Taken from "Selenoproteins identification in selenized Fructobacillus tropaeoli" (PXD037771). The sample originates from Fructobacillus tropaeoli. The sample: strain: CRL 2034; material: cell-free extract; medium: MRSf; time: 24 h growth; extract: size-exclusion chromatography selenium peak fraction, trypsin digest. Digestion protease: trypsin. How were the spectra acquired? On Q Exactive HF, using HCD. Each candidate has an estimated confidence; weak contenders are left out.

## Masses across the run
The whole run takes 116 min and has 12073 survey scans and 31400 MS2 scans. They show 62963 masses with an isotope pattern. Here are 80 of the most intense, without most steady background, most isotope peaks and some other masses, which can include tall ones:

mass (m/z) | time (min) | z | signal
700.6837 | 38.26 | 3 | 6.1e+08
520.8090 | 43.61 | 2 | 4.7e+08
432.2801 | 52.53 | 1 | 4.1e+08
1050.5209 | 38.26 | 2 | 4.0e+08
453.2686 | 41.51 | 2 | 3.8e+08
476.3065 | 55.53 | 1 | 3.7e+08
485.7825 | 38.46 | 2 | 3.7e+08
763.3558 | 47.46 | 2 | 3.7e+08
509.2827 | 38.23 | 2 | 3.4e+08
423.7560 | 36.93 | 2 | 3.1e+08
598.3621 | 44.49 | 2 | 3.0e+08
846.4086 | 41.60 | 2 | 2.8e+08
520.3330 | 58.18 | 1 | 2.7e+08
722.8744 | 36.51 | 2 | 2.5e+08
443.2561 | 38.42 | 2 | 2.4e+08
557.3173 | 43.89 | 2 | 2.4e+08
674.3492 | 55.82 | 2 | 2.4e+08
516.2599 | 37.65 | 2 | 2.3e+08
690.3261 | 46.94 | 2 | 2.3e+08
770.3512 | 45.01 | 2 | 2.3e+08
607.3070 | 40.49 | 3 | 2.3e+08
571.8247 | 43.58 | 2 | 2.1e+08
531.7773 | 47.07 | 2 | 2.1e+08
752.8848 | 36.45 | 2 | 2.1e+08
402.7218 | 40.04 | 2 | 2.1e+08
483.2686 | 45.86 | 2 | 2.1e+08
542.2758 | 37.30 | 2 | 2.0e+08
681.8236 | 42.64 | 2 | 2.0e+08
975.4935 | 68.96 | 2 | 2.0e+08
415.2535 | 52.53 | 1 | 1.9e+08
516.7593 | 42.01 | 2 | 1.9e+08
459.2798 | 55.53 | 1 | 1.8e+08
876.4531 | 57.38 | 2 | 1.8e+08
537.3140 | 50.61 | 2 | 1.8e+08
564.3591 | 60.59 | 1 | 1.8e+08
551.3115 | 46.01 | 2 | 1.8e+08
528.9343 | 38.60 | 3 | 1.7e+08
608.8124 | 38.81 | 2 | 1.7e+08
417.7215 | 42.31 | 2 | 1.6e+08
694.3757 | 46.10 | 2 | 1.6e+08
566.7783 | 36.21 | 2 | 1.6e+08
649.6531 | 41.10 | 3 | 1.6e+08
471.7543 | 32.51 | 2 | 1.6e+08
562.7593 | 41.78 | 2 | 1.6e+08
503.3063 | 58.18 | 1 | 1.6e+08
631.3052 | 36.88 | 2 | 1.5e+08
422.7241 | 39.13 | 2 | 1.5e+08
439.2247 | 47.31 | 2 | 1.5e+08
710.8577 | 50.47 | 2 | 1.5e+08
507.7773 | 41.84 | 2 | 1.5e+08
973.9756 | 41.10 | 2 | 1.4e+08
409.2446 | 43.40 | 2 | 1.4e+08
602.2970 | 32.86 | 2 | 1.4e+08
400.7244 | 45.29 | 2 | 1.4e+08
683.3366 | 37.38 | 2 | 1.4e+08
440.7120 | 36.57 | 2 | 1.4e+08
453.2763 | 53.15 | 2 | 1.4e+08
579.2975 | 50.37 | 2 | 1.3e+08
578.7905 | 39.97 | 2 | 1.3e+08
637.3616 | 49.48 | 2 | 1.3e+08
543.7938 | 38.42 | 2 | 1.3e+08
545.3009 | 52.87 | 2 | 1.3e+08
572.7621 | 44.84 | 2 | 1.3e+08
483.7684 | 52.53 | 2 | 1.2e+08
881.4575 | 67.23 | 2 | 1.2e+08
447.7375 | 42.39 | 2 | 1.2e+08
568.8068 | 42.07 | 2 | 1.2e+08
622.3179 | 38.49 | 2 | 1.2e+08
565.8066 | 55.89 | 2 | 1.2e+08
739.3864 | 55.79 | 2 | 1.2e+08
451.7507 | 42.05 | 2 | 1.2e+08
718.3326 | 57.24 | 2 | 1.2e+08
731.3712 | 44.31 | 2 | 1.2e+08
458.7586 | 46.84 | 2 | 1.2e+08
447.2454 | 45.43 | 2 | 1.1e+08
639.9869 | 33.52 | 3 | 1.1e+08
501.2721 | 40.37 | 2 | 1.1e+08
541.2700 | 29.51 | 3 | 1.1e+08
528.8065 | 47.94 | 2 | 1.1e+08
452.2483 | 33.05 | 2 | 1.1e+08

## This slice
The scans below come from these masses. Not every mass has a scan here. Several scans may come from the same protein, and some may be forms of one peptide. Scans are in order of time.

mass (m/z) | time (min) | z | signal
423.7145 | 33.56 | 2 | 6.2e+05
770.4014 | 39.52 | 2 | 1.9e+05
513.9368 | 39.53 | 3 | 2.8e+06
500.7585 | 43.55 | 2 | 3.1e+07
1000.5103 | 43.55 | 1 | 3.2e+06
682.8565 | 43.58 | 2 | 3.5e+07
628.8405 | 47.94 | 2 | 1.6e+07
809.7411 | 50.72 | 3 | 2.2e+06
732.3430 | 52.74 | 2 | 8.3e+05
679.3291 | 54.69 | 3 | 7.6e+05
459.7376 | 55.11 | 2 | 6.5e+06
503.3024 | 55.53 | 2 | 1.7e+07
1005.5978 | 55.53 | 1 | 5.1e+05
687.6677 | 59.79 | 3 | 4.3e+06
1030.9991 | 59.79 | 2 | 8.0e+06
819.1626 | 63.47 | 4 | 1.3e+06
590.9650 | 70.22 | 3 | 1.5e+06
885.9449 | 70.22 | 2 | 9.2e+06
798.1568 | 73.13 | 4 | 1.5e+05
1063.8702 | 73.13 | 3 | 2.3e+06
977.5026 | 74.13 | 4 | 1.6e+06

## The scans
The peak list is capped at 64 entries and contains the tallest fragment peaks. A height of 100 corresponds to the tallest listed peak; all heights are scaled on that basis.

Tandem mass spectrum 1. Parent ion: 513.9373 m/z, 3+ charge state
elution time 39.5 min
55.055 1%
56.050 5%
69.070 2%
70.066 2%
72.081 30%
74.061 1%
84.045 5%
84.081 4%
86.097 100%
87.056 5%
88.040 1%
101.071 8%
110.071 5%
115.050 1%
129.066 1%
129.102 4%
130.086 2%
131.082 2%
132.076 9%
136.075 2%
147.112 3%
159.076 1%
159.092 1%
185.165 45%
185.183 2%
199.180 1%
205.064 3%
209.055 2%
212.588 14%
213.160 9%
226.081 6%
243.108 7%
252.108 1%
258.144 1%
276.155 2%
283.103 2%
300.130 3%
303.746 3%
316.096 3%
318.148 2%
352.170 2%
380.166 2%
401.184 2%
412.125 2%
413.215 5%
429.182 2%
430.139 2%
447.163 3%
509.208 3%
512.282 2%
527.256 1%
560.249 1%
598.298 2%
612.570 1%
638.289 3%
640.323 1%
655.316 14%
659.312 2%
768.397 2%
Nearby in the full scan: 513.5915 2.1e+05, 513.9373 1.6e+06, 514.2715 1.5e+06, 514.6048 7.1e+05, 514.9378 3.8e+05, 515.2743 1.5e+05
Sequence: LVNQGM(+15.99)ILGANHEK
Probability correct: 99%
Protein: Leucine--tRNA ligase (leuS, A0ABN9YPF6)
What each peak is:
55.055 1% ?
56.050 5% ?
69.070 2% ?
70.066 2% ?
72.081 30% immonium V
74.061 1% y1²⁺
84.045 5% immonium E-H2O
84.081 4% immonium K-NH3
86.097 100% immonium L/I
87.056 5% immonium N
88.040 1% ?
101.071 8% immonium Q
110.071 5% immonium H
115.050 1% ?
129.066 1% internal GA
129.102 4% y1-H2O
130.086 2% y1-NH3
131.082 2% ?
132.076 9% ?
136.075 2% ?
147.112 3% y1
159.076 1% ?
159.092 1% ?
185.165 45% a2
185.183 2% ?
199.180 1% ?
205.064 3% internal GM(+15.99)
209.055 2% ?
212.588 14% ?
213.160 9% b2
226.081 6% ?
243.108 7% internal NQ
252.108 1% internal NH
258.144 1% y2-H2O
276.155 2% y2
283.103 2% ?
300.130 3% internal NQG
303.746 3% ?
316.096 3% ?
318.148 2% internal GM(+15.99)I
352.170 2% ?
380.166 2% internal GANH
401.184 2% ?
412.125 2% ?
413.215 5% y3
429.182 2% ?
430.139 2% ?
447.163 3% internal NQGM(+15.99)
509.208 3% ?
512.282 2% b5
527.256 1% y4
560.249 1% ?
598.298 2% y5
612.570 1% ?
638.289 3% y6-NH3
640.323 1% ?
655.316 14% y6
659.312 2% b6
768.397 2% y7

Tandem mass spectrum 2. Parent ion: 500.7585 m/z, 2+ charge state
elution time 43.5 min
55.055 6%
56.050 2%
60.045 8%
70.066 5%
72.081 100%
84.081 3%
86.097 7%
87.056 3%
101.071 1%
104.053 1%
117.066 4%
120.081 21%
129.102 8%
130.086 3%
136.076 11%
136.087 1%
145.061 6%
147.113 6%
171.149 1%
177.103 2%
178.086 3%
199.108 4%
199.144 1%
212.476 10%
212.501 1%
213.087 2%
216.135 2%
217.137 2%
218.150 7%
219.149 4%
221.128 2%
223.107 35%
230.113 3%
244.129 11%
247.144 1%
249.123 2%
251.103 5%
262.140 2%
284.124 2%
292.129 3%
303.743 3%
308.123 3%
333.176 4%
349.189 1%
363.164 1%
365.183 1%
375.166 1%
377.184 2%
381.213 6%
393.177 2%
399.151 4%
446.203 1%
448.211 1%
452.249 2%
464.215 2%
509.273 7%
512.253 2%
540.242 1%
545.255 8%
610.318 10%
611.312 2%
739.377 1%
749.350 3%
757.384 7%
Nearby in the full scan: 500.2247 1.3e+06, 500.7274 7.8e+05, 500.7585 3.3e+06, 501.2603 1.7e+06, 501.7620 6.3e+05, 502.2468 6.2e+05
Sequence: SGVFTGAYAK
Probability correct: 99%
Protein: Leucine--tRNA ligase (leuS, A0ABN9YPF6)
What each peak is:
55.055 6% ?
56.050 2% ?
60.045 8% a1
70.066 5% ?
72.081 100% immonium V
84.081 3% immonium K-NH3
86.097 7% ?
87.056 3% ?
101.071 1% ?
104.053 1% ?
117.066 4% a2
120.081 21% immonium F
129.102 8% y1-H2O
130.086 3% y1-NH3
136.076 11% immonium Y
136.087 1% ?
145.061 6% b2
147.113 6% y1
171.149 1% ?
177.103 2% ?
178.086 3% ?
199.108 4% ?
199.144 1% ?
212.476 10% ?
212.501 1% ?
213.087 2% ?
216.135 2% a3
217.137 2% ?
218.150 7% y2
219.149 4% internal VF-CO
221.128 2% internal FT-CO
223.107 35% ?
230.113 3% internal TGA
244.129 11% b3
247.144 1% internal VF
249.123 2% internal FT
251.103 5% ?
262.140 2% ?
284.124 2% ?
292.129 3% internal GAY
303.743 3% ?
308.123 3% ?
333.176 4% ?
349.189 1% ?
363.164 1% internal GAYA
365.183 1% ?
375.166 1% ?
377.184 2% internal FTGA
381.213 6% y3
393.177 2% internal TGAY
399.151 4% ?
446.203 1% ?
448.211 1% ?
452.249 2% y4
464.215 2% ?
509.273 7% y5
512.253 2% ?
540.242 1% ?
545.255 8% ?
610.318 10% y6
611.312 2% ?
739.377 1% y7-H2O
749.350 3% ?
757.384 7% y7

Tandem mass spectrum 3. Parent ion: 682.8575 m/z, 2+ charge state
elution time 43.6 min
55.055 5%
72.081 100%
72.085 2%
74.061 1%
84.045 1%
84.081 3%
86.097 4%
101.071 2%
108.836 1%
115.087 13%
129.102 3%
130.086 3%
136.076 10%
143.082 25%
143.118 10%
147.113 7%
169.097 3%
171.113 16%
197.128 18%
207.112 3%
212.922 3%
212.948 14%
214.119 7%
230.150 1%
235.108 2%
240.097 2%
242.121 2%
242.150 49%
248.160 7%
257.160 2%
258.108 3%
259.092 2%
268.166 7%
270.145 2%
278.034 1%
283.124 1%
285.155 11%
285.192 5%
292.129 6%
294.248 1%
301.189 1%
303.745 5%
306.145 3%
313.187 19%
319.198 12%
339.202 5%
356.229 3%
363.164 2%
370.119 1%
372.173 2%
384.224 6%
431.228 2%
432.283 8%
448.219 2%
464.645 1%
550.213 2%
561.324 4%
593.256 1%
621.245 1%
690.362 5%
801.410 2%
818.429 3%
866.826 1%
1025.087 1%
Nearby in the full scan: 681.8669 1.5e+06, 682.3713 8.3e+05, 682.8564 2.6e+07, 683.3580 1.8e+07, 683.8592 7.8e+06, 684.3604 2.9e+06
Sequence: AAVAAYQEEIATK
Probability correct: 99%
Protein: Leucine--tRNA ligase (leuS, A0ABN9YPF6)
What each peak is:
55.055 5% ?
72.081 100% immonium V
72.085 2% ?
74.061 1% immonium T
84.045 1% immonium E-H2O
84.081 3% immonium K-NH3
86.097 4% immonium L/I
101.071 2% immonium Q
108.836 1% ?
115.087 13% a2
129.102 3% y1-H2O
130.086 3% y1-NH3
136.076 10% immonium Y
143.082 25% b2
143.118 10% internal AV-CO
147.113 7% y1
169.097 3% ?
171.113 16% internal AV
197.128 18% ?
207.112 3% internal AY-CO
212.922 3% ?
212.948 14% ?
214.119 7% ?
230.150 1% y2-H2O
235.108 2% internal AY
240.097 2% internal QE-H2O
242.121 2% ?
242.150 49% b3
248.160 7% y2
257.160 2% ?
258.108 3% internal QE
259.092 2% internal EE
268.166 7% ?
270.145 2% ?
278.034 1% ?
283.124 1% ?
285.155 11% ?
285.192 5% a4
292.129 6% internal YQ
294.248 1% ?
301.189 1% y3-H2O
303.745 5% ?
306.145 3% internal AAY
313.187 19% b4
319.198 12% y3
339.202 5% ?
356.229 3% a5
363.164 2% internal AYQ
370.119 1% ?
372.173 2% ?
384.224 6% b5
431.228 2% ?
432.283 8% y4
448.219 2% ?
464.645 1% ?
550.213 2% internal YQEE
561.324 4% y5
593.256 1% ?
621.245 1% ?
690.362 5% y6
801.410 2% ?
818.429 3% y7
866.826 1% ?
1025.087 1% ?

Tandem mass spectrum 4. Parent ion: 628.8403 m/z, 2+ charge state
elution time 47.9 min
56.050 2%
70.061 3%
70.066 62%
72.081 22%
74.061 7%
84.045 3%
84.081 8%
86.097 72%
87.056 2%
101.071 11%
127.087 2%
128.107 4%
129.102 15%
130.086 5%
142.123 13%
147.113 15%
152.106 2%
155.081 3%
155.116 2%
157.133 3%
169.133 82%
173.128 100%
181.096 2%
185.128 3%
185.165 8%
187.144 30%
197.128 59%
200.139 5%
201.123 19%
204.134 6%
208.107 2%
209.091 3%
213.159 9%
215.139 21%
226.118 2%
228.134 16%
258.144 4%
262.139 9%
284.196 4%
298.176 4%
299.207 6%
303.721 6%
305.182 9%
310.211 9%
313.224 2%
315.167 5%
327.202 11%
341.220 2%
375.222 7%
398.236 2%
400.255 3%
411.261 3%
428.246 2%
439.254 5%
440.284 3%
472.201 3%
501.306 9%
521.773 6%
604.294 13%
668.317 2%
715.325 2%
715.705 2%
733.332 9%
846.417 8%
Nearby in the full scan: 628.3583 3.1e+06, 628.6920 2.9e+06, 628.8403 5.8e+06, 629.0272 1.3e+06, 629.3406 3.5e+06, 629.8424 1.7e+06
Sequence: ITPVIEGGDIDK
Probability correct: 99%
Protein: Leucine--tRNA ligase (leuS, A0ABN9YPF6)
What each peak is:
56.050 2% ?
70.061 3% ?
70.066 62% immonium P
72.081 22% immonium V
74.061 7% immonium T
84.045 3% immonium E-H2O
84.081 8% immonium K-NH3
86.097 72% immonium L/I
87.056 2% ?
101.071 11% ?
127.087 2% ?
128.107 4% ?
129.102 15% y1-H2O
130.086 5% y1-NH3
142.123 13% ?
147.113 15% y1
152.106 2% ?
155.081 3% ?
155.116 2% ?
157.133 3% ?
169.133 82% ?
173.128 100% ?
181.096 2% ?
185.128 3% ?
185.165 8% internal VI-CO
187.144 30% a2
197.128 59% b2-H2O
200.139 5% ?
201.123 19% ?
204.134 6% ?
208.107 2% ?
209.091 3% ?
213.159 9% internal VI
215.139 21% b2
226.118 2% ?
228.134 16% ?
258.144 4% ?
262.139 9% y2
284.196 4% a3
298.176 4% internal TPV
299.207 6% ?
303.721 6% ?
305.182 9% ?
310.211 9% internal PVI
313.224 2% ?
315.167 5% ?
327.202 11% ?
341.220 2% ?
375.222 7% y3
398.236 2% ?
400.255 3% ?
411.261 3% b4
428.246 2% ?
439.254 5% internal PVIE
440.284 3% ?
472.201 3% ?
501.306 9% ?
521.773 6% y10²⁺
604.294 13% y6
668.317 2% ?
715.325 2% y7-H2O
715.705 2% ?
733.332 9% y7
846.417 8% y8
Likely also present: TVGGIVLAANTQEKPVTGK/3 at m/z 628.36, with b2 201.12, y2 204.13, b3 258.14, y3 305.18, b4 315.17, y5 501.31

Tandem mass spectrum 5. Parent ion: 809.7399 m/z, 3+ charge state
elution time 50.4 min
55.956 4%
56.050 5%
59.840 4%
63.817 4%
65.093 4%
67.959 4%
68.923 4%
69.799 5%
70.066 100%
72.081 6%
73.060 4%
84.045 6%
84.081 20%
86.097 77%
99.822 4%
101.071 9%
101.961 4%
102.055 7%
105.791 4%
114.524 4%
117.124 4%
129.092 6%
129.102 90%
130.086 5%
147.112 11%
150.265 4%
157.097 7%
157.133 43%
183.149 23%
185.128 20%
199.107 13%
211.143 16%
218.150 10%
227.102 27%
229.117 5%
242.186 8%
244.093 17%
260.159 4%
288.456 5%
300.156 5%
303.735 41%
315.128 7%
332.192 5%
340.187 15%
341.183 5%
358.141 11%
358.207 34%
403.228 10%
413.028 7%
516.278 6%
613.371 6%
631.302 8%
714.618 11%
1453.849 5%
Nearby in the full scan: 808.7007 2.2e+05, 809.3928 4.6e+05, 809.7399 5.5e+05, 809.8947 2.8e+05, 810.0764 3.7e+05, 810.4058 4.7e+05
Sequence: LPEMTEEQLKPSGTGESPLANAK
Probability correct: 90%
Protein: Leucine--tRNA ligase (leuS, A0ABN9YPF6)
What each peak is:
55.956 4% ?
56.050 5% ?
59.840 4% ?
63.817 4% ?
65.093 4% ?
67.959 4% ?
68.923 4% ?
69.799 5% ?
70.066 100% immonium P
72.081 6% ?
73.060 4% ?
84.045 6% immonium E-H2O
84.081 20% immonium K-NH3
86.097 77% immonium L/I
99.822 4% ?
101.071 9% immonium Q
101.961 4% ?
102.055 7% immonium E
105.791 4% ?
114.524 4% ?
117.124 4% ?
129.092 6% ?
129.102 90% y1-H2O
130.086 5% y1-NH3
147.112 11% y1
150.265 4% ?
157.097 7% ?
157.133 43% ?
183.149 23% a2
185.128 20% ?
199.107 13% ?
211.143 16% b2
218.150 10% y2
227.102 27% ?
229.117 5% ?
242.186 8% ?
244.093 17% ?
260.159 4% ?
288.456 5% ?
300.156 5% ?
303.735 41% ?
315.128 7% ?
332.192 5% y3
340.187 15% b3
341.183 5% ?
358.141 11% internal PEM
358.207 34% ?
403.228 10% y4
413.028 7% ?
516.278 6% ?
613.371 6% y6
631.302 8% ?
714.618 11% ?
1453.849 5% ?
Likely also present: AIDQAM(+15.99)IDLDGTPNK/2 at m/z 809.39, with b2 185.13, b3 300.16, y3 358.21, y5 516.28, y6 631.30

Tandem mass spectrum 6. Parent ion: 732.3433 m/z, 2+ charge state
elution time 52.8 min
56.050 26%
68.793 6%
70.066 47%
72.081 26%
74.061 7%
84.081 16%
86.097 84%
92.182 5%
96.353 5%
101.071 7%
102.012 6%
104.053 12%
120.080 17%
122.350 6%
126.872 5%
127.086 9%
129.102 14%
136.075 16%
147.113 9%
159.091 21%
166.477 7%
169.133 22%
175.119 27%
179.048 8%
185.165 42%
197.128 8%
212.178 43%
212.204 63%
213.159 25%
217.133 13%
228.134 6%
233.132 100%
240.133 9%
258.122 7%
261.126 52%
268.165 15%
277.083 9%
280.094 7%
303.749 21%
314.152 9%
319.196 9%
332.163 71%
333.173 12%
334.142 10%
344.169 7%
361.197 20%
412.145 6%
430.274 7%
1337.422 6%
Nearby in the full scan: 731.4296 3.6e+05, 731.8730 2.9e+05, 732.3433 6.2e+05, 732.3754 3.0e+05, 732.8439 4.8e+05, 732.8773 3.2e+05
Sequence: M(+15.99)IAWLEENGAGEK
Probability correct: 85%
Not ruled out: anything else (confidence 15%)
Protein: Leucine--tRNA ligase (leuS, A0ABN9YPF6)
What each peak is:
56.050 26% ?
68.793 6% ?
70.066 47% ?
72.081 26% ?
74.061 7% ?
84.081 16% immonium K-NH3
86.097 84% immonium L/I
92.182 5% ?
96.353 5% ?
101.071 7% ?
102.012 6% ?
104.053 12% immonium M
120.080 17% ?
122.350 6% ?
126.872 5% ?
127.086 9% ?
129.102 14% y1-H2O
136.075 16% ?
147.113 9% y1
159.091 21% immonium W
166.477 7% ?
169.133 22% ?
175.119 27% ?
179.048 8% ?
185.165 42% ?
197.128 8% b2-CH4SO
212.178 43% ?
212.204 63% ?
213.159 25% ?
217.133 13% ?
228.134 6% ?
233.132 100% a2
240.133 9% ?
258.122 7% ?
261.126 52% b2
268.165 15% b3-CH4SO
277.083 9% ?
280.094 7% ?
303.749 21% ?
314.152 9% b3-H2O
319.196 9% ?
332.163 71% b3
333.173 12% y3
334.142 10% ?
344.169 7% ?
361.197 20% ?
412.145 6% ?
430.274 7% ?
1337.422 6% ?

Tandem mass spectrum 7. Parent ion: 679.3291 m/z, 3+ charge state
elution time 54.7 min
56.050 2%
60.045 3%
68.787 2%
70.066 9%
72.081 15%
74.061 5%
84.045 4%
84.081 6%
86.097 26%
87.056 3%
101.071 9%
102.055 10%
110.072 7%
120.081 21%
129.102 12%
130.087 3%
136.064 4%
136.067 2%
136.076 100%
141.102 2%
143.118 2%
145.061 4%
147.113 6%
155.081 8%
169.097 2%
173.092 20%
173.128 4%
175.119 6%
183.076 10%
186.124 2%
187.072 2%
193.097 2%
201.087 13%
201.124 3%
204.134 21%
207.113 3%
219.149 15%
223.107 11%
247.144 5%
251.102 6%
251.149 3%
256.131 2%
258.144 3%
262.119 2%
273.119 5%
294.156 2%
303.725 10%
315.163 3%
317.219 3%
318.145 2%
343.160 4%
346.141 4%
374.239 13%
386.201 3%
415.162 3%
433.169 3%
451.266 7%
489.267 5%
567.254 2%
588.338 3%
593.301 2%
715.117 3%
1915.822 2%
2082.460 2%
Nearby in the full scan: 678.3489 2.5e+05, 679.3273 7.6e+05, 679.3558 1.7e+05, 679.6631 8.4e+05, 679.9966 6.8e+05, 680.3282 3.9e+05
Sequence: EAYSGEGVHINSGFVDGLGK
Probability correct: 90%
Protein: Leucine--tRNA ligase (leuS, A0ABN9YPF6)
What each peak is:
56.050 2% ?
60.045 3% immonium S
68.787 2% ?
70.066 9% ?
72.081 15% immonium V
74.061 5% y1²⁺
84.045 4% immonium E-H2O
84.081 6% immonium K-NH3
86.097 26% immonium L/I
87.056 3% immonium N
101.071 9% ?
102.055 10% a1
110.072 7% immonium H
120.081 21% immonium F
129.102 12% y1-H2O
130.087 3% y1-NH3
136.064 4% ?
136.067 2% ?
136.076 100% immonium Y
141.102 2% ?
143.118 2% ?
145.061 4% internal SG
147.113 6% y1
155.081 8% ?
169.097 2% ?
173.092 20% a2
173.128 4% ?
175.119 6% ?
183.076 10% b2-H2O
186.124 2% y2-H2O
187.072 2% internal GE
193.097 2% ?
201.087 13% b2
201.124 3% ?
204.134 21% y2
207.113 3% ?
219.149 15% internal FV-CO
223.107 11% internal YS-CO
247.144 5% internal FV
251.102 6% internal YS
251.149 3% internal HI
256.131 2% ?
258.144 3% ?
262.119 2% ?
273.119 5% ?
294.156 2% internal GVH
303.725 10% ?
315.163 3% ?
317.219 3% y3
318.145 2% ?
343.160 4% internal GEGV
346.141 4% b3-H2O
374.239 13% y4
386.201 3% ?
415.162 3% ?
433.169 3% b4-H2O
451.266 7% ?
489.267 5% y5
567.254 2% ?
588.338 3% y6
593.301 2% ?
715.117 3% ?
1915.822 2% ?
2082.460 2% ?

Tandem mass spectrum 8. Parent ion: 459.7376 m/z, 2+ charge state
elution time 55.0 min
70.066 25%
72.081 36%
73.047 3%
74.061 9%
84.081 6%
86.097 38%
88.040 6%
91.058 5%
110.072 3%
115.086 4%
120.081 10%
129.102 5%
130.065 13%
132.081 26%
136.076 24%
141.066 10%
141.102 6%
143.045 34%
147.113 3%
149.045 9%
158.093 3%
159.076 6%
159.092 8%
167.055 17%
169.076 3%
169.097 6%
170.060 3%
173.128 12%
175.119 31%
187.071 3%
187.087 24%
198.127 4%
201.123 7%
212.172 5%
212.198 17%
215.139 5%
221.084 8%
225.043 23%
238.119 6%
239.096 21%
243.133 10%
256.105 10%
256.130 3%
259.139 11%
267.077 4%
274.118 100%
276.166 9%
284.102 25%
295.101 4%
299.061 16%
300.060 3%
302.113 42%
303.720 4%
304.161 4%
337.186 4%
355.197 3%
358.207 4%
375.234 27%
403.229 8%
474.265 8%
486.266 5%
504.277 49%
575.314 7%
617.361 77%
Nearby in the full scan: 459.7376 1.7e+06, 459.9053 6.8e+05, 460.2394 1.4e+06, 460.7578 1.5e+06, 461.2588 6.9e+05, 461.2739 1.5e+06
Sequence: DWLEVTR
Probability correct: 99%
Protein: Leucine--tRNA ligase (leuS, A0ABN9YPF6)
What each peak is:
70.066 25% ?
72.081 36% immonium V
73.047 3% ?
74.061 9% immonium T
84.081 6% ?
86.097 38% immonium L/I
88.040 6% a1
91.058 5% ?
110.072 3% ?
115.086 4% ?
120.081 10% ?
129.102 5% ?
130.065 13% ?
132.081 26% ?
136.076 24% ?
141.066 10% ?
141.102 6% ?
143.045 34% ?
147.113 3% ?
149.045 9% ?
158.093 3% y1-NH3
159.076 6% ?
159.092 8% immonium W
167.055 17% ?
169.076 3% ?
169.097 6% ?
170.060 3% ?
173.128 12% internal VT-CO
175.119 31% y1
187.071 3% ?
187.087 24% ?
198.127 4% ?
201.123 7% internal VT
212.172 5% ?
212.198 17% ?
215.139 5% internal LE-CO
221.084 8% ?
225.043 23% ?
238.119 6% ?
239.096 21% ?
243.133 10% internal LE
256.105 10% ?
256.130 3% ?
259.139 11% y2-NH3
267.077 4% ?
274.118 100% a2
276.166 9% y2
284.102 25% b2-H2O
295.101 4% ?
299.061 16% ?
300.060 3% ?
302.113 42% b2
303.720 4% ?
304.161 4% ?
337.186 4% ?
355.197 3% ?
358.207 4% y3-NH3
375.234 27% y3
403.229 8% ?
474.265 8% ?
486.266 5% y4-H2O
504.277 49% y4
575.314 7% ?
617.361 77% y5

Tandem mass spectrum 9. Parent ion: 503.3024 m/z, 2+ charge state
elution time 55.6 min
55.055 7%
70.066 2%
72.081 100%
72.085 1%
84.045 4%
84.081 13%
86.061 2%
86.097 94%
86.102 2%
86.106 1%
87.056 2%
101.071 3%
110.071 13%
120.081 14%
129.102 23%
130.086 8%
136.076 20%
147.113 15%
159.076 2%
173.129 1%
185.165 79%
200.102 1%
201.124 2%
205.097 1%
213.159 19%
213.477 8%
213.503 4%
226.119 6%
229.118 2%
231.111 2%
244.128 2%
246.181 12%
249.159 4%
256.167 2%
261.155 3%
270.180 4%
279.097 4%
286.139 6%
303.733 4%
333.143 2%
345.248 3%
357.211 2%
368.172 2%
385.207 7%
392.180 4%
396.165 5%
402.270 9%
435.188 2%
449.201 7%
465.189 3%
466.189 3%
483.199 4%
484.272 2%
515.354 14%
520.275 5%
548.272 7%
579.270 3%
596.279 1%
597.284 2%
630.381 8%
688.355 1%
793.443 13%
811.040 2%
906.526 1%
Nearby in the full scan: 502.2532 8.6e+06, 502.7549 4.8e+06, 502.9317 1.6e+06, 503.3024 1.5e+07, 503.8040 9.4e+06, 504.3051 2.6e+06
Sequence: VLYDLGVVK
Probability correct: 99%
Protein: Leucine--tRNA ligase (leuS, A0ABN9YPF6)
What each peak is:
55.055 7% ?
70.066 2% ?
72.081 100% immonium V
72.085 1% ?
84.045 4% ?
84.081 13% immonium K-NH3
86.061 2% ?
86.097 94% immonium L/I
86.102 2% ?
86.106 1% ?
87.056 2% ?
101.071 3% ?
110.071 13% ?
120.081 14% ?
129.102 23% y1-H2O
130.086 8% y1-NH3
136.076 20% immonium Y
147.113 15% y1
159.076 2% ?
173.129 1% ?
185.165 79% a2
200.102 1% ?
201.124 2% internal DL-CO
205.097 1% ?
213.159 19% b2
213.477 8% ?
213.503 4% ?
226.119 6% ?
229.118 2% internal DL
231.111 2% ?
244.128 2% ?
246.181 12% y2
249.159 4% ?
256.167 2% internal GVV
261.155 3% ?
270.180 4% internal LGV
279.097 4% internal YD
286.139 6% internal DLG
303.733 4% ?
333.143 2% ?
345.248 3% y3
357.211 2% ?
368.172 2% ?
385.207 7% internal DLGV
392.180 4% internal LYD
396.165 5% ?
402.270 9% y4
435.188 2% ?
449.201 7% internal YDLG
465.189 3% ?
466.189 3% ?
483.199 4% ?
484.272 2% ?
515.354 14% y5
520.275 5% ?
548.272 7% ?
579.270 3% ?
596.279 1% ?
597.284 2% ?
630.381 8% y6
688.355 1% ?
793.443 13% y7
811.040 2% ?
906.526 1% y8

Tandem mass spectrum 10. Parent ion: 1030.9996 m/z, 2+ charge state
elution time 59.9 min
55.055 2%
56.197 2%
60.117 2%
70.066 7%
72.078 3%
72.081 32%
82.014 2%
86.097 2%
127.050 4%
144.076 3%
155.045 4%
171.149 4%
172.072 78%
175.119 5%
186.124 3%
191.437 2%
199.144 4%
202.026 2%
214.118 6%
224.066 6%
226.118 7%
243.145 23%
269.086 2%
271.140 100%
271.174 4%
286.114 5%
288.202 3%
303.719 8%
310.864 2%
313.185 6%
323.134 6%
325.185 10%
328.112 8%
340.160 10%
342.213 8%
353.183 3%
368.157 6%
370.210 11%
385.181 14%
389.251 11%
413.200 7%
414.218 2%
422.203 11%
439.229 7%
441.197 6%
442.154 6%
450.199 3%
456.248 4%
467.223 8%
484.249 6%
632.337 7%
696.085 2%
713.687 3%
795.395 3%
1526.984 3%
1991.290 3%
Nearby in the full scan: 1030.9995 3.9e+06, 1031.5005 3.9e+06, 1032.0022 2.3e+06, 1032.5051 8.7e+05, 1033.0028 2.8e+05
Sequence: GNVVNPDDIVNEYGADTLR
Probability correct: 99%
Protein: Leucine--tRNA ligase (leuS, A0ABN9YPF6)
What each peak is:
55.055 2% ?
56.197 2% ?
60.117 2% ?
70.066 7% immonium P
72.078 3% ?
72.081 32% immonium V
82.014 2% ?
86.097 2% immonium L/I
127.050 4% ?
144.076 3% a2
155.045 4% b2-NH3
171.149 4% internal VV-CO
172.072 78% b2
175.119 5% y1
186.124 3% internal NV-CO
191.437 2% ?
199.144 4% internal VV
202.026 2% ?
214.118 6% internal NV
224.066 6% ?
226.118 7% ?
243.145 23% a3
269.086 2% ?
271.140 100% b3
271.174 4% y2-NH3
286.114 5% ?
288.202 3% y2
303.719 8% ?
310.864 2% ?
313.185 6% internal NVV
323.134 6% ?
325.185 10% ?
328.112 8% internal PDD
340.160 10% ?
342.213 8% a4
353.183 3% b4-NH3
368.157 6% ?
370.210 11% b4
385.181 14% ?
389.251 11% y3
413.200 7% ?
414.218 2% ?
422.203 11% ?
439.229 7% ?
441.197 6% internal PDDI
442.154 6% internal NPDD
450.199 3% ?
456.248 4% internal IVNE
467.223 8% b5-NH3
484.249 6% b5
632.337 7% y6
696.085 2% ?
713.687 3% ?
795.395 3% y7
1526.984 3% ?
1991.290 3% ?

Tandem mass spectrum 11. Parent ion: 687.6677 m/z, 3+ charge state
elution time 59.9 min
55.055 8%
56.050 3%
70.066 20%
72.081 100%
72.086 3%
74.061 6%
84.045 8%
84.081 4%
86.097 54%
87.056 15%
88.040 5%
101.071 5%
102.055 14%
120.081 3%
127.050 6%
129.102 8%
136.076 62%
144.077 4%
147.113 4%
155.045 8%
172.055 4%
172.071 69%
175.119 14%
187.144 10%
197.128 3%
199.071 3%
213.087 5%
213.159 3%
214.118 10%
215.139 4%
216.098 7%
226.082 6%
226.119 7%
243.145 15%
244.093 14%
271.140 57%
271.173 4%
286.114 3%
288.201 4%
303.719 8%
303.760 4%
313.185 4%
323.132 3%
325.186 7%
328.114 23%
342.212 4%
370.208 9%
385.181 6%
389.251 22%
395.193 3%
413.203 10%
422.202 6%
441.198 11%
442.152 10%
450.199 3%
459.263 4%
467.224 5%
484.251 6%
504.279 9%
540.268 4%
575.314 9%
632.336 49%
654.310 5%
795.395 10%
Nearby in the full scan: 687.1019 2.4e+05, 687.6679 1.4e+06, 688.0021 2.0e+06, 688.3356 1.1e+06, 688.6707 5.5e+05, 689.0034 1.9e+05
The same neutral mass as scan 10, in a different charge state and at about the same time. Recurring here: scan 10's b3, b4, b5, y1, y2, y3, y6 and y7.
Sequence: GNVVNPDDIVNEYGADTLR
Probability correct: 99%
Protein: Leucine--tRNA ligase (leuS, A0ABN9YPF6)
What each peak is:
55.055 8% ?
56.050 3% ?
70.066 20% immonium P
72.081 100% immonium V
72.086 3% ?
74.061 6% immonium T
84.045 8% immonium E-H2O
84.081 4% ?
86.097 54% immonium L/I
87.056 15% immonium N
88.040 5% immonium D
101.071 5% ?
102.055 14% immonium E
120.081 3% ?
127.050 6% ?
129.102 8% ?
136.076 62% immonium Y
144.077 4% a2
147.113 4% ?
155.045 8% b2-NH3
172.055 4% ?
172.071 69% b2
175.119 14% y1
187.144 10% internal TL-CO
197.128 3% internal TL-H2O
199.071 3% ?
213.087 5% internal PD
213.159 3% internal IV
214.118 10% internal NV
215.139 4% internal TL
216.098 7% internal NE-CO
226.082 6% internal NE-H2O
226.119 7% ?
243.145 15% a3
244.093 14% internal NE
271.140 57% b3
271.173 4% y2-NH3
286.114 3% ?
288.201 4% y2
303.719 8% ?
303.760 4% ?
313.185 4% internal NVV
323.132 3% ?
325.186 7% ?
328.114 23% internal PDD
342.212 4% a4
370.208 9% b4
385.181 6% ?
389.251 22% y3
395.193 3% ?
413.203 10% ?
422.202 6% ?
441.198 11% internal PDDI
442.152 10% ?
450.199 3% ?
459.263 4% ?
467.224 5% b5-NH3
484.251 6% b5
504.279 9% y4
540.268 4% internal PDDIV
575.314 9% y5
632.336 49% y6
654.310 5% internal PDDIVN
795.395 10% y7

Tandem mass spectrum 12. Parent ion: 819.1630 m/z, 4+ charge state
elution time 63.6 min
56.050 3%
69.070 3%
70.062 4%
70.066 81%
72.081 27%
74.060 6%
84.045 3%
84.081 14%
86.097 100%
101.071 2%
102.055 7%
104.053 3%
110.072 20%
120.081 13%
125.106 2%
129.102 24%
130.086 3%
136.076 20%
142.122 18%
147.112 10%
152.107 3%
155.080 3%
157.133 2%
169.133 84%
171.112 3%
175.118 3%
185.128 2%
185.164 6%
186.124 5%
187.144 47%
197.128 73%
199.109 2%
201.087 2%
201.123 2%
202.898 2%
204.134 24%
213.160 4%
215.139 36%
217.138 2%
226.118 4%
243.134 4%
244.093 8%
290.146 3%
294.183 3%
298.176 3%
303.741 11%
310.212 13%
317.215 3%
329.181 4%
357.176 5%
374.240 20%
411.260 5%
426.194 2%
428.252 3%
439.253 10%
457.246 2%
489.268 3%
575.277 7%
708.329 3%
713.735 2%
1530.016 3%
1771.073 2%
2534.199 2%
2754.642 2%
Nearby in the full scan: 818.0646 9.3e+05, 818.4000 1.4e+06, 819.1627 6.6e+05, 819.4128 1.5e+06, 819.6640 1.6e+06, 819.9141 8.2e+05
Compared with scan 7, this peptide measures about 1237.66 Da heavier. Recurring here: that scan's y1, y1²⁺, y2, y3, y4 and y5.
Sequence: ITPVIEGGDIDKEAYSGEGVHINSGFVDGLGK
Probability correct: 60%
Not ruled out: anything else (confidence 40%)
Protein: Leucine--tRNA ligase (leuS, A0ABN9YPF6), if the peptide is right
What each peak is:
56.050 3% ?
69.070 3% ?
70.062 4% ?
70.066 81% immonium P
72.081 27% immonium V
74.060 6% y1²⁺
84.045 3% immonium E-H2O
84.081 14% immonium K-NH3
86.097 100% immonium L/I
101.071 2% ?
102.055 7% immonium E
104.053 3% ?
110.072 20% immonium H
120.081 13% immonium F
125.106 2% ?
129.102 24% y1-H2O
130.086 3% y1-NH3
136.076 20% immonium Y
142.122 18% ?
147.112 10% y1
152.107 3% ?
155.080 3% ?
157.133 2% ?
169.133 84% ?
171.112 3% internal GL
175.118 3% ?
185.128 2% ?
185.164 6% internal VI-CO
186.124 5% y2-H2O
187.144 47% a2
197.128 73% b2-H2O
199.109 2% internal TP
201.087 2% internal EA
201.123 2% ?
202.898 2% ?
204.134 24% y2
213.160 4% internal VI
215.139 36% b2
217.138 2% ?
226.118 4% ?
243.134 4% internal IE
244.093 8% internal EGG
290.146 3% ?
294.183 3% b3-H2O
298.176 3% internal TPV
303.741 11% ?
310.212 13% internal PVI
317.215 3% y3
329.181 4% internal KEA
357.176 5% internal IEGG
374.240 20% y4
411.260 5% b4
426.194 2% ?
428.252 3% ?
439.253 10% internal PVIE
457.246 2% ?
489.268 3% y5
575.277 7% ?
708.329 3% ?
713.735 2% ?
1530.016 3% ?
1771.073 2% ?
2534.199 2% ?
2754.642 2% ?

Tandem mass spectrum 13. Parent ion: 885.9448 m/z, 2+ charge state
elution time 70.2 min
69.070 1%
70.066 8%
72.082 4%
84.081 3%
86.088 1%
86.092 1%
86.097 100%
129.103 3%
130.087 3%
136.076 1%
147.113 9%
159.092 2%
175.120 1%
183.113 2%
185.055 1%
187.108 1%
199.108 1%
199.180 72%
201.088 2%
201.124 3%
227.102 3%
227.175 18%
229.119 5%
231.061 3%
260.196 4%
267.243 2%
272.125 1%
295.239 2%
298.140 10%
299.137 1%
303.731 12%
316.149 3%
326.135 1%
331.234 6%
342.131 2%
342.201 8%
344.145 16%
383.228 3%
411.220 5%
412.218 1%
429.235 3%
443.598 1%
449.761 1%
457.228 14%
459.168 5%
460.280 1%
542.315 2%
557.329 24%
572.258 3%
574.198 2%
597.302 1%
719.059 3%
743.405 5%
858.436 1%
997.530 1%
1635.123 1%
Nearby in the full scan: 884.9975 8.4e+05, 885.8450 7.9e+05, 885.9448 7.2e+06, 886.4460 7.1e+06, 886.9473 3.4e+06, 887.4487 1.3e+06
Sequence: LIDDLDDLDWPEAIK
Probability correct: 99%
Protein: Leucine--tRNA ligase (leuS, A0ABN9YPF6)
What each peak is:
69.070 1% ?
70.066 8% immonium P
72.082 4% ?
84.081 3% immonium K-NH3
86.088 1% ?
86.092 1% ?
86.097 100% immonium L/I
129.103 3% y1-H2O
130.087 3% y1-NH3
136.076 1% ?
147.113 9% y1
159.092 2% immonium W
175.120 1% ?
183.113 2% ?
185.055 1% ?
187.108 1% ?
199.108 1% internal PE-CO
199.180 72% a2
201.088 2% internal EA
201.124 3% internal ID-CO
227.102 3% internal PE
227.175 18% b2
229.119 5% internal ID
231.061 3% internal DD
260.196 4% y2
267.243 2% ?
272.125 1% ?
295.239 2% ?
298.140 10% internal PEA
299.137 1% ?
303.731 12% ?
316.149 3% ?
326.135 1% ?
331.234 6% y3
342.131 2% ?
342.201 8% b3
344.145 16% internal IDD
383.228 3% ?
411.220 5% ?
412.218 1% ?
429.235 3% a4
443.598 1% ?
449.761 1% ?
457.228 14% b4
459.168 5% internal DDLD
460.280 1% y4
542.315 2% ?
557.329 24% y5
572.258 3% ?
574.198 2% ?
597.302 1% ?
719.059 3% ?
743.405 5% y6
858.436 1% y7
997.530 1% ?
1635.123 1% ?

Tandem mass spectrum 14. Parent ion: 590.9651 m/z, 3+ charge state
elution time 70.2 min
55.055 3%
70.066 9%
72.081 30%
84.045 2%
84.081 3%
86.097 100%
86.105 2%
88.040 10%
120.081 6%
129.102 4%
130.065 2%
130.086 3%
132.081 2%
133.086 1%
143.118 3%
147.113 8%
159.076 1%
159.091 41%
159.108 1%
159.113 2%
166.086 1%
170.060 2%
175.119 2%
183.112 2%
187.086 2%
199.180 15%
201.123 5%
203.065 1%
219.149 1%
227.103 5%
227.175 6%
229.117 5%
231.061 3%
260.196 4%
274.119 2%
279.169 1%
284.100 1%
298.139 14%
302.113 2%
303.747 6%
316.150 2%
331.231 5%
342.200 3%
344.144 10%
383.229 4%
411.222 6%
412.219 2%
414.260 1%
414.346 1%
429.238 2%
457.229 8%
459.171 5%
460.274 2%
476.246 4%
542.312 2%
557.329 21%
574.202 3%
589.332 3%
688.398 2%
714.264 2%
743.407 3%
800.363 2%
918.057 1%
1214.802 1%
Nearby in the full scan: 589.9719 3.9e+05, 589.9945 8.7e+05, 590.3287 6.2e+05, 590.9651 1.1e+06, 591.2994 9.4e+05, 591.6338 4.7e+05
Same neutral mass as scan 13, in a different charge state and at about the same time. Recurring here: scan 13's b3, b4, y1, y2, y3, y4, y5 and y6.
Sequence: LIDDLDDLDWPEAIK
Probability correct: 99%
Protein: Leucine--tRNA ligase (leuS, A0ABN9YPF6)
What each peak is:
55.055 3% ?
70.066 9% immonium P
72.081 30% ?
84.045 2% immonium E-H2O
84.081 3% immonium K-NH3
86.097 100% immonium L/I
86.105 2% ?
88.040 10% immonium D
120.081 6% ?
129.102 4% y1-H2O
130.065 2% ?
130.086 3% y1-NH3
132.081 2% ?
133.086 1% ?
143.118 3% ?
147.113 8% y1
159.076 1% ?
159.091 41% immonium W
159.108 1% ?
159.113 2% ?
166.086 1% ?
170.060 2% ?
175.119 2% ?
183.112 2% ?
187.086 2% ?
199.180 15% a2
201.123 5% internal ID-CO
203.065 1% internal DD-CO
219.149 1% ?
227.103 5% internal PE
227.175 6% b2
229.117 5% internal ID
231.061 3% internal DD
260.196 4% y2
274.119 2% internal DW-CO
279.169 1% y5²⁺
284.100 1% ?
298.139 14% internal PEA
302.113 2% internal DW
303.747 6% ?
316.150 2% ?
331.231 5% y3
342.200 3% b3
344.144 10% internal IDD
383.229 4% ?
411.222 6% internal PEAI
412.219 2% ?
414.260 1% ?
414.346 1% ?
429.238 2% ?
457.229 8% b4
459.171 5% internal DDLD
460.274 2% y4
476.246 4% ?
542.312 2% ?
557.329 21% y5
574.202 3% ?
589.332 3% ?
688.398 2% ?
714.264 2% ?
743.407 3% y6
800.363 2% b7
918.057 1% ?
1214.802 1% ?

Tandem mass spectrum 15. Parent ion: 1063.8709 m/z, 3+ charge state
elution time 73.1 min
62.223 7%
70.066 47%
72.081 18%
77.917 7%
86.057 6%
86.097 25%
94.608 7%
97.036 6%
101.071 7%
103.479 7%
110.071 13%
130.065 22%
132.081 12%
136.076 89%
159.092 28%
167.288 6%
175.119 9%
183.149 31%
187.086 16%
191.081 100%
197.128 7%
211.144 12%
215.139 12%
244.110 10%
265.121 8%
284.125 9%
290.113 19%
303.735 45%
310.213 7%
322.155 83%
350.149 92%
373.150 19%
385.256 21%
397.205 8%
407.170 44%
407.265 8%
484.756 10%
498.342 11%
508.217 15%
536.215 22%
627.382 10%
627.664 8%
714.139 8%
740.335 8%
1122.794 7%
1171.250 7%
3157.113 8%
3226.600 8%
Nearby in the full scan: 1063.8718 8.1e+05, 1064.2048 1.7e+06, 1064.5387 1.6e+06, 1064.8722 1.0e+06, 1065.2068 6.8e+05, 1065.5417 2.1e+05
Sequence: YWGEPIPVIHWEDGTQTLVPEDELPLR
Probability correct: 90%
Protein: Leucine--tRNA ligase (leuS, A0ABN9YPF6)
What each peak is:
62.223 7% ?
70.066 47% immonium P
72.081 18% immonium V
77.917 7% ?
86.057 6% ?
86.097 25% immonium L/I
94.608 7% ?
97.036 6% ?
101.071 7% immonium Q
103.479 7% ?
110.071 13% immonium H
130.065 22% ?
132.081 12% ?
136.076 89% immonium Y
159.092 28% immonium W
167.288 6% ?
175.119 9% y1
183.149 31% internal PI-CO
187.086 16% ?
191.081 100% ?
197.128 7% internal PV
211.144 12% internal PI
215.139 12% internal TL
244.110 10% internal WG
265.121 8% ?
284.125 9% internal GEP
290.113 19% ?
303.735 45% ?
310.213 7% internal IPV
322.155 83% a2
350.149 92% b2
373.150 19% internal WGE
385.256 21% y3
397.205 8% internal GEPI
407.170 44% b3
407.265 8% internal PIPV
484.756 10% y8²⁺
498.342 11% y4
508.217 15% a4
536.215 22% b4
627.382 10% y5
627.664 8% ?
714.139 8% ?
740.335 8% ?
1122.794 7% ?
1171.250 7% ?
3157.113 8% ?
3226.600 8% ?

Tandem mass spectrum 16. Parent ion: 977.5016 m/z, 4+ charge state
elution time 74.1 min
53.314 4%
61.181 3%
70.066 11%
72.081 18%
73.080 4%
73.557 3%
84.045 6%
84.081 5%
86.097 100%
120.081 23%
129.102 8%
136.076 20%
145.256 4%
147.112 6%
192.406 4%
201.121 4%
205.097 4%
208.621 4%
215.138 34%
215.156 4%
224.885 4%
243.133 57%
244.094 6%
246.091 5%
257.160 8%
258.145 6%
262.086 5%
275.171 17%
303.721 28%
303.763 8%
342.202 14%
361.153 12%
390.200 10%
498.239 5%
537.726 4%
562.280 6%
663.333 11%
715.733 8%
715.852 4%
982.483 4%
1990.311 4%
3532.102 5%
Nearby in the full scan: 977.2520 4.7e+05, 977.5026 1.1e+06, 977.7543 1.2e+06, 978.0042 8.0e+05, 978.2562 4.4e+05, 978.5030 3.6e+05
Sequence: IEVFSTRPDTLFGASYLVLSPEHDLVDQITTADQK with an M+1 precursor
Probability correct: 60%
Not ruled out: anything else (confidence 40%)
Protein: Leucine--tRNA ligase (leuS, A0ABN9YPF6), if the peptide is right
What each peak is:
53.314 4% ?
61.181 3% ?
70.066 11% immonium P
72.081 18% immonium V
73.080 4% ?
73.557 3% ?
84.045 6% immonium E-H2O
84.081 5% immonium K-NH3
86.097 100% immonium L/I
120.081 23% immonium F
129.102 8% y1-H2O
136.076 20% immonium Y
145.256 4% ?
147.112 6% y1
192.406 4% ?
201.121 4% internal LS
205.097 4% internal FG
208.621 4% ?
215.138 34% a2
215.156 4% ?
224.885 4% ?
243.133 57% b2
244.094 6% internal DQ
246.091 5% ?
257.160 8% y2-H2O
258.145 6% y2-NH3
262.086 5% ?
275.171 17% y2
303.721 28% ?
303.763 8% ?
342.202 14% b3
361.153 12% ?
390.200 10% y3
498.239 5% ?
537.726 4% ?
562.280 6% y5
663.333 11% y6
715.733 8% ?
715.852 4% ?
982.483 4% ?
1990.311 4% ?
3532.102 5% ?

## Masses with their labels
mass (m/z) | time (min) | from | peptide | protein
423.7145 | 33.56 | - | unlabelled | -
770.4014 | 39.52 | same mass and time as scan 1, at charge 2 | LVNQGM(+15.99)ILGANHEK | leuS
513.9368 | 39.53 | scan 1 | LVNQGM(+15.99)ILGANHEK | leuS
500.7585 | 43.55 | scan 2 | SGVFTGAYAK | leuS
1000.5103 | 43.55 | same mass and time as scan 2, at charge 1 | SGVFTGAYAK | leuS
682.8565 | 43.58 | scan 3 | AAVAAYQEEIATK | leuS
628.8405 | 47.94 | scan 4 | ITPVIEGGDIDK | leuS
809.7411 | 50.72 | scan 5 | LPEMTEEQLKPSGTGESPLANAK | leuS
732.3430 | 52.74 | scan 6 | M(+15.99)IAWLEENGAGEK | leuS
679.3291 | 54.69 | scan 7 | EAYSGEGVHINSGFVDGLGK | leuS
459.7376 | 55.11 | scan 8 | DWLEVTR | leuS
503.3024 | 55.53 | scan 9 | VLYDLGVVK | leuS
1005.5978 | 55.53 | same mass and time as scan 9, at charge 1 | VLYDLGVVK | leuS
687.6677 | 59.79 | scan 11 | GNVVNPDDIVNEYGADTLR | leuS
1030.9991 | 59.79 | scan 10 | GNVVNPDDIVNEYGADTLR | leuS
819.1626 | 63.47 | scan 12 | ITPVIEGGDIDKEAYSGEGVHINSGFVDGLGK (uncertain) | leuS, if the peptide is right
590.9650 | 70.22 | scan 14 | LIDDLDDLDWPEAIK | leuS
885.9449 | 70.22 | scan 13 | LIDDLDDLDWPEAIK | leuS
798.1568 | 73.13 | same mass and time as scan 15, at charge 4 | YWGEPIPVIHWEDGTQTLVPEDELPLR | leuS
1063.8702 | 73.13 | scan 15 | YWGEPIPVIHWEDGTQTLVPEDELPLR | leuS
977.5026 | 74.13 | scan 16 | IEVFSTRPDTLFGASYLVLSPEHDLVDQITTADQK with an M+1 precursor (uncertain) | leuS, if the peptide is right

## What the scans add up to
- Scans 1, 2, 3, 4, 5, 6, 7, 8, 9, 10, 11, 13, 14 and 15: 12 peptides of Leucine--tRNA ligase (leuS, A0ABN9YPF6). These scans cover residues 204-218, 280-292, 305-314, 360-391, 398-410, 426-482, 552-560, 568-581 and 587-605 of its 810 residues. Scans 12 and 16 may belong here too.